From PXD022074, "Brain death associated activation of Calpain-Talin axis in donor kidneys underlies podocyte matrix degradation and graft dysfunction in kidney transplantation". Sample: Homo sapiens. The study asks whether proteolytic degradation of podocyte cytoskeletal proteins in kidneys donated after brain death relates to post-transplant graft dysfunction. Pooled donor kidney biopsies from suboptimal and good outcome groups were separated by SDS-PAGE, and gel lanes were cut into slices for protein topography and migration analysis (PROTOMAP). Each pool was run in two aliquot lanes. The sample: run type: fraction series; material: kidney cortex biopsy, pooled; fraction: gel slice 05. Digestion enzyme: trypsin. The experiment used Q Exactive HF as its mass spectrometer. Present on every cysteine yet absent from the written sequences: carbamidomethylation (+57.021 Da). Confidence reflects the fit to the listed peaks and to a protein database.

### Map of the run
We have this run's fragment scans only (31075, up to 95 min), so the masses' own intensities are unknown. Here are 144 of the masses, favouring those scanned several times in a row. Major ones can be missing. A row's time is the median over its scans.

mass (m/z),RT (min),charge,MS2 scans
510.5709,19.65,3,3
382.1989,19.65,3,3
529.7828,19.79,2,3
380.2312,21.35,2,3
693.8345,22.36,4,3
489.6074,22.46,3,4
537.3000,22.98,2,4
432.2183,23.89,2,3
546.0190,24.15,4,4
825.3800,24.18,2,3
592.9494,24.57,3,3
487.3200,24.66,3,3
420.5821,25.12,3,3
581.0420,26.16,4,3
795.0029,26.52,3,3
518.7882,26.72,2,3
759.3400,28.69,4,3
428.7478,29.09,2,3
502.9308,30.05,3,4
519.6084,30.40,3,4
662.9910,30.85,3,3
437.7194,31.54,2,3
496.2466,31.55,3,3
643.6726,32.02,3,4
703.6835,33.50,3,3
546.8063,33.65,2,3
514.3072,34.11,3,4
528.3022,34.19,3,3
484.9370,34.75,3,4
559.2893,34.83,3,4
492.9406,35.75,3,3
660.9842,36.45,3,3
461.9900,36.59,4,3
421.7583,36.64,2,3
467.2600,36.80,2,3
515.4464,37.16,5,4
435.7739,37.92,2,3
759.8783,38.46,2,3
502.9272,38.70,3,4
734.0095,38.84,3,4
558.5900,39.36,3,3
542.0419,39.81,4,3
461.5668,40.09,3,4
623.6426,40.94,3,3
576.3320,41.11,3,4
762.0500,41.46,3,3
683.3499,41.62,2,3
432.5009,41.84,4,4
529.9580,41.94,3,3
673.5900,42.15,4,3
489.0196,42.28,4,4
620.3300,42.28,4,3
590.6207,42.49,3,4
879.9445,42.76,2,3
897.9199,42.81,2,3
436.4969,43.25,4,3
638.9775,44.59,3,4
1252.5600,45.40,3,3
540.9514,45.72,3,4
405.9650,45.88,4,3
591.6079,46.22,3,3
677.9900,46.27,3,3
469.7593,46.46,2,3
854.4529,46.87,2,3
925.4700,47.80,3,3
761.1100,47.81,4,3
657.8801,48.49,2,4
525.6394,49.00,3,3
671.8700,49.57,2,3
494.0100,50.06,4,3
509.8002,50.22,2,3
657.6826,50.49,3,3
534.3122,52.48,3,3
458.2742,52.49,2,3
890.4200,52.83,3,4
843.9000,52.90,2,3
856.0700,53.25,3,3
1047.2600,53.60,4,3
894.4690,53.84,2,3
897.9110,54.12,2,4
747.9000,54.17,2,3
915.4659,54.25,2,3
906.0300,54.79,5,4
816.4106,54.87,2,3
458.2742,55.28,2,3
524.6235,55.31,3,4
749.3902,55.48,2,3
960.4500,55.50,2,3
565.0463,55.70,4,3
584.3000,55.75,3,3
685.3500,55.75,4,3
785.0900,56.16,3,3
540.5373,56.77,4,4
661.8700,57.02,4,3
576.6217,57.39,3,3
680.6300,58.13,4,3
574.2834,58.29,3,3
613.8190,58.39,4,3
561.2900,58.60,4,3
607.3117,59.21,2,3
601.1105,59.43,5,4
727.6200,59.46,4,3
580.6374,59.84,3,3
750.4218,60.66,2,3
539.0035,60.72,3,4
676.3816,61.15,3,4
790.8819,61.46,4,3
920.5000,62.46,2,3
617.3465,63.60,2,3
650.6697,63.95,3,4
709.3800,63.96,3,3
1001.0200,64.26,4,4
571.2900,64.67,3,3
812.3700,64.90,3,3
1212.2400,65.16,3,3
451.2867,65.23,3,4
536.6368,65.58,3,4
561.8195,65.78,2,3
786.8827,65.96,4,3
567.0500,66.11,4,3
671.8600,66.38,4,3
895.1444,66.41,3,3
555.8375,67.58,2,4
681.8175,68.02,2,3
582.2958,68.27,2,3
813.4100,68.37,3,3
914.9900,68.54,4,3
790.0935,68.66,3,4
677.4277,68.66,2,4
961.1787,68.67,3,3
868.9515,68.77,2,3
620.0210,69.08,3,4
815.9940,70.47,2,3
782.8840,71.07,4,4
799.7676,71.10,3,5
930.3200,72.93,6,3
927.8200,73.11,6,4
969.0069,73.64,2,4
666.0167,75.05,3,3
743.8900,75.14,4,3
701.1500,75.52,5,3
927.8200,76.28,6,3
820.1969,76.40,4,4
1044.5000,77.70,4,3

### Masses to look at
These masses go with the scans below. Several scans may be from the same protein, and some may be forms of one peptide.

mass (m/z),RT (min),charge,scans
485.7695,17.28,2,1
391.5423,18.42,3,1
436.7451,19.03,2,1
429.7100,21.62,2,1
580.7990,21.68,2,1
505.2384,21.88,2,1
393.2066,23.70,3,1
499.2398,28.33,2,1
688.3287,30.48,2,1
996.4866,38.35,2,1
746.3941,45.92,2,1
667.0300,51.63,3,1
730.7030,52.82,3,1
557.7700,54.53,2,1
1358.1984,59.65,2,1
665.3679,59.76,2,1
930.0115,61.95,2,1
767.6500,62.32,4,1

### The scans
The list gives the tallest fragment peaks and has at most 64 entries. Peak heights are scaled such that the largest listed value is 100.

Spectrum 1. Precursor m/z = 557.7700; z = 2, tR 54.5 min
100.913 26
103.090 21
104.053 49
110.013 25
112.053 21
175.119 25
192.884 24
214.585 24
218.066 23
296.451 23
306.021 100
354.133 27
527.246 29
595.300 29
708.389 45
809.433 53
Peak annotations: 175.119 y1, 595.300 y4, 708.389 y5, 809.433 y6, 104.053 imm M
Top candidate: SSMTLCLFR
Chance of being right: 85%
Protein: ATP-binding cassette sub-family C member 3 (ABCC3, O15438)

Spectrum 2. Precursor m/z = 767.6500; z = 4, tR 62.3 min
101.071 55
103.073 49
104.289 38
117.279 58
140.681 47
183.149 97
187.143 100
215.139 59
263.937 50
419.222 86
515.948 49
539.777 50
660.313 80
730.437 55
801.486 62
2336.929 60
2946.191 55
Peak annotations: 419.222 y4, 730.437 y7, 801.486 y8, 215.139 b2, 187.143 a2, 101.071 imm Q
Top candidate: LTPAQYDRYVN(+0.98)KDMSIQELAVLVSGQK
Chance of being right: 25%
Runners-up: LTPAQYDRYVNKDMSIQELAVLVSGQK via the M+1 peak - 15%; LTPAQYDRYVNKDMSIQ(+0.98)ELAVLVSGQK - 10%; LTPAQ(+0.98)YDRYVNKDMSIQELAVLVSGQK - 5%
Protein: Periplakin (PPL, O60437), if the peptide is right

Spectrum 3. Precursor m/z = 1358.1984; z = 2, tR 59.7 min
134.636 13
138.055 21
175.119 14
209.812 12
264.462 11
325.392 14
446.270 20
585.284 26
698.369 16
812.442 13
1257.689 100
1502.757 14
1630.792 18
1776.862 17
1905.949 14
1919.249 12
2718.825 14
Peak annotations: 175.119 y1, 446.270 y4, 1257.689 y11, 1776.862 y15, 585.284 b5, 698.369 b6
Top candidate: EVVQEILQFQEDPQTKEEVASLR
Chance of being right: 90%
Protein: Periplakin (PPL, O60437)

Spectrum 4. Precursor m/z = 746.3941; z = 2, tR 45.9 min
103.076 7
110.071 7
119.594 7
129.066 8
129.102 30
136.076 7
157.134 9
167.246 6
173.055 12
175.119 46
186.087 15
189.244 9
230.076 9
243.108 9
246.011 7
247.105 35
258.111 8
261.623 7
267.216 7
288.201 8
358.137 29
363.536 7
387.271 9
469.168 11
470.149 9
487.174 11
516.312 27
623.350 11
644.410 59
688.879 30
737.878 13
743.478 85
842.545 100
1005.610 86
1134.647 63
Peak annotations: 175.119 y1, 288.201 y2, 387.271 y3, 516.312 y4, 644.410 y5, 743.478 y6, 842.545 y7, 1005.610 y8, 1134.647 y9, 688.879 y12++, 173.055 b2, 230.076 b3, 358.137 b4, 487.174 b5, 623.350 y10-NH3++, 469.168 b5-H2O, 470.149 b5-NH3, 737.878 precursor-NH3++, 186.087 internal-GQ, 243.108 internal-GGQ, 136.076 imm Y
Top candidate: DGGQEYVVKEVLR
Chance of being right: 99%
Protein: Periplakin (PPL, O60437)

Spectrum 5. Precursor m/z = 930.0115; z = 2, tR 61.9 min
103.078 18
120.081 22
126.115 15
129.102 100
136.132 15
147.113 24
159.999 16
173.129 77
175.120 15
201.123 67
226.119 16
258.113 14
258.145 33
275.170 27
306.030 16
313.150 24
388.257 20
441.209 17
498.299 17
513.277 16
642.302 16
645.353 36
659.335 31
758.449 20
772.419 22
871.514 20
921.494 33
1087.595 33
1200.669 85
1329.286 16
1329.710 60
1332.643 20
Peak annotations: 147.113 y1, 275.170 y2, 388.257 y3, 645.353 y5, 758.449 y6, 871.514 y7, 1087.595 y9, 1200.669 y10, 1329.710 y11, 201.123 b2, 659.335 b6, 772.419 b7, 129.102 y1-H2O, 258.145 y2-NH3, 498.299 y4-H2O, 642.302 b6-NH3, 173.129 a2, 921.494 precursor-NH3++
Top candidate: SISNKELSELIEQLQK
Chance of being right: 99%
Protein: Periplakin (PPL, O60437)

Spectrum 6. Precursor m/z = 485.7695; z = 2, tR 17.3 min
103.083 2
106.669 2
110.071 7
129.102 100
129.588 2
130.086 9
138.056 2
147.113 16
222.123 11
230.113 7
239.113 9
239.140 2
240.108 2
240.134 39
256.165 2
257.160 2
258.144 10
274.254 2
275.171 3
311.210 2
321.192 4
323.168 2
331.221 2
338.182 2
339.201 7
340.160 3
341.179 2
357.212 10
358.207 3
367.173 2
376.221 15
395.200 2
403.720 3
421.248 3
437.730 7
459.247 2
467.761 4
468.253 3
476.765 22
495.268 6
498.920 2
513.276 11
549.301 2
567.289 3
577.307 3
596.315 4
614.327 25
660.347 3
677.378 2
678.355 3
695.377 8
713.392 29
Peak annotations: 147.113 y1, 275.171 y2, 376.221 y3, 513.276 y4, 614.327 y5, 713.392 y6, 421.248 y7++, 258.144 b2, 357.212 b3, 129.102 y1-H2O, 130.086 y1-NH3, 257.160 y2-H2O, 358.207 y3-H2O, 495.268 y4-H2O, 596.315 y5-H2O, 695.377 y6-H2O, 240.134 b2-H2O, 339.201 b3-H2O, 577.307 b5-H2O, 678.355 b6-H2O, 476.765 precursor-H2O++, 230.113 internal-TQ, 239.113 internal-TH, 338.182 internal-VTH, 340.160 internal-THT, 367.173 internal-HTQ, 110.071 imm H
Top candidate: EKVTHTQK
Chance of being right: 99%
Protein: Periplakin (PPL, O60437)

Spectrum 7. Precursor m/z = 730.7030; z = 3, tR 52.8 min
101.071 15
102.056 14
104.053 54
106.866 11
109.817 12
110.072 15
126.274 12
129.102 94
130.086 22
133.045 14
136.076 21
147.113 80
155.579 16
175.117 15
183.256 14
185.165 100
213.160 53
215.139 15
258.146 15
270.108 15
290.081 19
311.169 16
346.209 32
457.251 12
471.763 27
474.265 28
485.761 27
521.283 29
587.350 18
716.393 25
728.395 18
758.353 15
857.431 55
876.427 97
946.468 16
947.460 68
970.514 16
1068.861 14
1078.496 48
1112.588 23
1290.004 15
Peak annotations: 147.113 y1, 346.209 y3, 474.265 y4, 587.350 y5, 716.393 y6, 876.427 y7, 947.460 y8, 1078.496 y9, 213.160 b2, 728.395 b7, 857.431 b8, 970.514 b9, 485.761 b9++, 521.283 b10++, 1112.588 b11, 129.102 y1-H2O, 130.086 y1-NH3, 258.146 y2-NH3, 185.165 a2, 290.081 internal-CE, 101.071 imm Q, 102.056 imm E, 104.053 imm M
Top candidate: VLDSKGQELAAMACELQAQK
Chance of being right: 99%
Protein: Periplakin (PPL, O60437)

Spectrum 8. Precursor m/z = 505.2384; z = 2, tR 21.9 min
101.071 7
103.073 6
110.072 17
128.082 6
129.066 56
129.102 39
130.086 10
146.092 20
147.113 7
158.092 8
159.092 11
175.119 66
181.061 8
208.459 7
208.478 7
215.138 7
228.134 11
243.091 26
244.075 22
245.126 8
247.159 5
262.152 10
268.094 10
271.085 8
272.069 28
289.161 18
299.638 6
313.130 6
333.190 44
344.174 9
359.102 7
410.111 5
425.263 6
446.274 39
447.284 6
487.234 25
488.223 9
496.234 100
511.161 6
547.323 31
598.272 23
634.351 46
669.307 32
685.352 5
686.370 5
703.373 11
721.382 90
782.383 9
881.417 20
Peak annotations: 175.119 y1, 262.152 y2, 333.190 y3, 446.274 y4, 547.323 y5, 634.351 y6, 721.382 y7, 881.417 y8, 158.092 y1-NH3, 245.126 y2-NH3, 703.373 y7-H2O, 271.085 b2-H2O, 272.069 b2-NH3, 359.102 b3-NH3, 101.071 a1, 496.234 precursor-H2O++, 215.138 internal-TL
Top candidate: QCSSTLASR
Chance of being right: 99%
Protein: Periplakin (PPL, O60437)

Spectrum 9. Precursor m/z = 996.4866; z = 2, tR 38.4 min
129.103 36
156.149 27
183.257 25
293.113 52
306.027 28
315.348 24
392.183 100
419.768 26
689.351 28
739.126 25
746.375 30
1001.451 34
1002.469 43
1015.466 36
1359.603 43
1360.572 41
Peak annotations: 746.375 y7, 1015.466 y10, 1359.603 y13, 293.113 b2, 392.183 b3
Top candidate: YEVLKTENPGDASDLQGR
Chance of being right: 90%
Protein: Periplakin (PPL, O60437)

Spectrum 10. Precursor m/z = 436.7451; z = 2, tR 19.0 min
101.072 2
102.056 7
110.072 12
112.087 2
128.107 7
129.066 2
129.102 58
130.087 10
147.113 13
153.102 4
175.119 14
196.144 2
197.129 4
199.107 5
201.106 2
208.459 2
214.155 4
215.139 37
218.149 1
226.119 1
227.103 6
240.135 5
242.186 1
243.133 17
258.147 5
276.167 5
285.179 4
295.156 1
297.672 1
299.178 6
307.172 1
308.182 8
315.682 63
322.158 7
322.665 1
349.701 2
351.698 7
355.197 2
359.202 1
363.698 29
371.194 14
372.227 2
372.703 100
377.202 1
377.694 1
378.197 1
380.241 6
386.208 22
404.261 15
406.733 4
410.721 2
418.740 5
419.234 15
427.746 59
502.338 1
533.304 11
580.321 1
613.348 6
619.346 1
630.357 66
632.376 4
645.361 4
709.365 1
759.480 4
Peak annotations: 175.119 y1, 276.167 y2, 404.261 y3, 533.304 y4, 630.357 y5, 315.682 y5++, 243.133 b2, 307.172 y5-NH3++, 371.194 y6-H2O++, 215.139 a2, 199.107 internal-EP-CO, 227.103 internal-EP, 240.135 internal-EK-H2O, 258.147 internal-EK, 355.197 internal-PEK, 102.056 imm E, 112.087 imm R-NH3
Top candidate: IEPEKTR
Chance of being right: 95%
Protein: Periplakin (PPL, O60437)

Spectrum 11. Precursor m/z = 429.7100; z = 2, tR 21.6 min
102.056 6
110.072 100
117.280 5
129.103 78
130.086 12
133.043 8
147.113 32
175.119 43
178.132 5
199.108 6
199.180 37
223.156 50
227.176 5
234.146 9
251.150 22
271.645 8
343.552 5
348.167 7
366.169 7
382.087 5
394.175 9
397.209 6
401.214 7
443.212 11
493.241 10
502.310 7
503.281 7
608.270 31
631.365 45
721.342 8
Peak annotations: 147.113 y1, 234.146 y2, 394.175 y3, 493.241 y4, 608.270 y5, 251.150 b2, 129.103 y1-H2O, 130.086 y1-NH3, 348.167 b3-H2O, 223.156 a2, 110.072 imm H, 133.043 imm C(cam)
Top candidate: HIDVCSK
Chance of being right: 99%
Protein: Solute carrier family 12 member 6 (SLC12A6, Q9UHW9)

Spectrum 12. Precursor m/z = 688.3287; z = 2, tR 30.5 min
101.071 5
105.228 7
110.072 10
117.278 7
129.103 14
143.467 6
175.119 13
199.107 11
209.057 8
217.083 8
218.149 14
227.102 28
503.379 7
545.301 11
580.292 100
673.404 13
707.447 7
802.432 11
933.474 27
Peak annotations: 175.119 y1, 545.301 y4, 673.404 y5, 802.432 y6, 933.474 y7, 580.292 y9++, 217.083 b2, 199.107 internal-PE-CO, 227.102 internal-PE, 101.071 imm Q
Top candidate: TDPEMEKELQR
Chance of being right: 99%
Protein: Periplakin (PPL, O60437)

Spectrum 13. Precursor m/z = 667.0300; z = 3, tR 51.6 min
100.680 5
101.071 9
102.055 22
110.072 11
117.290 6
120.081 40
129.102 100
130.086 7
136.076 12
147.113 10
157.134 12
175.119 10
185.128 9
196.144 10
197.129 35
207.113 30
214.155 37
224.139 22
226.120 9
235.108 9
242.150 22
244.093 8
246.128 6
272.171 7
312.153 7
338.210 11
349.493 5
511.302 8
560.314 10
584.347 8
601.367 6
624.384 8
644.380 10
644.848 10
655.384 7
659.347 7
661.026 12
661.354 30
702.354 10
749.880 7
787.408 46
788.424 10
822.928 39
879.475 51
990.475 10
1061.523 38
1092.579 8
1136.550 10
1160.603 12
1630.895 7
Peak annotations: 147.113 y1, 560.314 y4, 788.424 y6, 990.475 y8, 1061.523 y9, 1160.603 y10, 644.848 y11++, 702.354 y12++, 787.408 y14++, 822.928 y15++, 879.475 y16++, 242.150 b2, 129.102 y1-H2O, 130.086 y1-NH3, 224.139 b2-H2O, 338.210 b3-NH3, 101.071 a1, 214.155 a2, 661.026 precursor-H2O+++, 661.354 precursor-NH3+++, 157.134 internal-LA-CO, 185.128 internal-LA, 102.055 imm E
Top candidate: QLLAGLDKVASDLDRQEK
Chance of being right: 99%
Protein: Periplakin (PPL, O60437)

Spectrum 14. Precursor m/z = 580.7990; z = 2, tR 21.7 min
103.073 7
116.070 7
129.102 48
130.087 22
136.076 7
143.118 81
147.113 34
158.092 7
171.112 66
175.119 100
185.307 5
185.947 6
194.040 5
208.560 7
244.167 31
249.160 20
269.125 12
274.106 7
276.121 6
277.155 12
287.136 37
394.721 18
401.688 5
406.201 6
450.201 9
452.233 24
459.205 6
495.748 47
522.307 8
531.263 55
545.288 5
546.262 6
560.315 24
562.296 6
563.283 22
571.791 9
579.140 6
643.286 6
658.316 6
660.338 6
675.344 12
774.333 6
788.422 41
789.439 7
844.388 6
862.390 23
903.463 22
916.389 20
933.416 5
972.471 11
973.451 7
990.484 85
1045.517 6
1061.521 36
Compared with scan 13, the neutral mass is about 838.48 Da lighter. The peaks in common include scan 13's y1, y4, y6, y8 and y9.
Peak annotations: 147.113 y1, 560.315 y4, 675.344 y5, 788.422 y6, 394.721 y6++, 903.463 y7, 452.233 y7++, 990.484 y8, 495.748 y8++, 1061.521 y9, 531.263 y9++, 171.112 b2, 129.102 y1-H2O, 130.087 y1-NH3, 658.316 y5-NH3, 972.471 y8-H2O, 973.451 y8-NH3, 143.118 a2, 571.791 precursor-H2O++, 274.106 internal-ASD
Top candidate: VASDLDRQEK
Chance of being right: 99%
Protein: Periplakin (PPL, O60437)

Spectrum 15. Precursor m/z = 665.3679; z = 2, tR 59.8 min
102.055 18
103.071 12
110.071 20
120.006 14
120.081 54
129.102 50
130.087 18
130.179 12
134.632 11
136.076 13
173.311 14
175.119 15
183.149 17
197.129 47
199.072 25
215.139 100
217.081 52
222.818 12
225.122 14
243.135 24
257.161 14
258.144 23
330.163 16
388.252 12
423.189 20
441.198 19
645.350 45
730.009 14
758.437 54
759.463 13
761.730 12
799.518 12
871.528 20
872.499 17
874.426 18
Relative to scan 5, this peptide measures about 529.29 Da lighter. The peaks in common include scan 5's y3, y5, y6 and y7. Moved by the same mass: scan 5's b7 to 243.135 (b2 here).
Peak annotations: 388.252 y3, 645.350 y5, 758.437 y6, 871.528 y7, 243.135 b2, 330.163 b3, 129.102 y1-H2O, 130.087 y1-NH3, 257.161 y2-H2O, 258.144 y2-NH3, 225.122 b2-H2O, 441.198 b4-H2O, 102.055 a1, 215.139 a2, 199.072 internal-SE-H2O, 217.081 internal-SE
Top candidate: ELSELIEQLQK
Chance of being right: 99%
Protein: Periplakin (PPL, O60437)

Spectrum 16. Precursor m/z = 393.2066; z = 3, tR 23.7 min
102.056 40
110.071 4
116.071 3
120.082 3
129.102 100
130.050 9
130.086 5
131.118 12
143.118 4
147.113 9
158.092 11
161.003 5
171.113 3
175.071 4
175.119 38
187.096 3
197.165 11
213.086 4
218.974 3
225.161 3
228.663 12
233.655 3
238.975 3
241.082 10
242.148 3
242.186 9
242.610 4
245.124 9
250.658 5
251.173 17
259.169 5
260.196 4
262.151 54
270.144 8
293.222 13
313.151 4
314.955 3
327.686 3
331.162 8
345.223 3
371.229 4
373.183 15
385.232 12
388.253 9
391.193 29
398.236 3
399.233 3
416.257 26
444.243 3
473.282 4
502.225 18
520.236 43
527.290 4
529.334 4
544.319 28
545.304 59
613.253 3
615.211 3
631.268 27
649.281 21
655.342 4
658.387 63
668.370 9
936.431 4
Peak annotations: 175.119 y1, 262.151 y2, 391.193 y3, 520.236 y4, 649.281 y5, 936.431 y8, 242.186 b2, 529.334 b5, 158.092 y1-NH3, 245.124 y2-NH3, 373.183 y3-H2O, 187.096 y3-H2O++, 502.225 y4-H2O, 631.268 y5-H2O, 225.161 b2-NH3, 398.236 b4-H2O, 175.071 internal-SS, 102.056 imm E
Top candidate: LKSSLEEESR
Chance of being right: 95%
Protein: Periplakin (PPL, O60437)

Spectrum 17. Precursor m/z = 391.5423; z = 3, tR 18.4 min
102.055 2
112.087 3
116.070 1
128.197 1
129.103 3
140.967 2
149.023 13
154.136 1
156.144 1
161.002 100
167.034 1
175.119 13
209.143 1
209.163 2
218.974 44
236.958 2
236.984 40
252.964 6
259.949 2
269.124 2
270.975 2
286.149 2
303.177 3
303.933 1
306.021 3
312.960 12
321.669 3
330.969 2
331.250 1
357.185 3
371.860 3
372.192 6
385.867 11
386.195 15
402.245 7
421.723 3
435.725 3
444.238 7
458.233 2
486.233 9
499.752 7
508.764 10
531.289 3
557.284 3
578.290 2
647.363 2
Peak annotations: 175.119 y1, 303.177 y2, 402.245 y3, 531.289 y4, 444.238 y7++, 508.764 y8++, 286.149 b2, 357.185 b3, 486.233 b4, 321.669 b5++, 386.195 b6++, 435.725 b7++, 499.752 b8++, 269.124 b2-NH3, 458.233 a4, 385.867 precursor-NH3+++, 102.055 imm E, 112.087 imm R-NH3
Top candidate: REAEREVQR
Chance of being right: 99%
Protein: Periplakin (PPL, O60437)

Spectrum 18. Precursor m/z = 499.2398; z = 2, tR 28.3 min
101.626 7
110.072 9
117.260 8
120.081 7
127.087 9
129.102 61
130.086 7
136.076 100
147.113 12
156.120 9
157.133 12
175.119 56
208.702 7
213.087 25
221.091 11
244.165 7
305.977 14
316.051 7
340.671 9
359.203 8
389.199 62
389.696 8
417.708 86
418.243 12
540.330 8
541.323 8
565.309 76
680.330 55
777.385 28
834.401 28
Peak annotations: 175.119 y1, 418.243 y3, 565.309 y4, 680.330 y5, 340.671 y5++, 777.385 y6, 389.199 y6++, 834.401 y7, 417.708 y7++, 221.091 b2, 213.087 internal-PD, 120.081 imm F, 136.076 imm Y
Top candidate: YGPDFKDR
Chance of being right: 99%
Protein: Periplakin (PPL, O60437)

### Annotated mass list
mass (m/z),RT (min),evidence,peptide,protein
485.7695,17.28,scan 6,EKVTHTQK,PPL
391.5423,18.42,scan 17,REAEREVQR,PPL
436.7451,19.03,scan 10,IEPEKTR,PPL
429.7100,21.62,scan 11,HIDVCSK,SLC12A6
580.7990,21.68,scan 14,VASDLDRQEK,PPL
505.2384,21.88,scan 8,QCSSTLASR,PPL
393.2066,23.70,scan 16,LKSSLEEESR,PPL
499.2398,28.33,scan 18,YGPDFKDR,PPL
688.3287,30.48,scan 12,TDPEMEKELQR,PPL
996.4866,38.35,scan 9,YEVLKTENPGDASDLQGR,PPL
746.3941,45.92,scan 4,DGGQEYVVKEVLR,PPL
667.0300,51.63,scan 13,QLLAGLDKVASDLDRQEK,PPL
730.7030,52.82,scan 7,VLDSKGQELAAMACELQAQK,PPL
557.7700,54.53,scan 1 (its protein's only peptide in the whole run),SSMTLCLFR,ABCC3 (rests on one peptide)
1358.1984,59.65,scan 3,EVVQEILQFQEDPQTKEEVASLR,PPL
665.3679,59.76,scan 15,ELSELIEQLQK,PPL
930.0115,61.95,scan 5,SISNKELSELIEQLQK,PPL
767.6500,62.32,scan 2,LTPAQYDRYVN(+0.98)KDMSIQELAVLVSGQK (only a guess),"PPL, if the peptide is right"

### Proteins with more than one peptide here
- Scans 3, 4, 5, 6, 7, 8, 9, 10, 12, 13, 14, 15, 16, 17 and 18: 15 peptides of Periplakin (PPL, O60437). These scans cover residues 21-36, 347-354, 488-523, 559-565, 647-666, 681-689, 987-999, 1240-1250, 1290-1312, 1414-1422, 1439-1446 and 1519-1528 of its 1756 residues. Scan 2 may belong here too.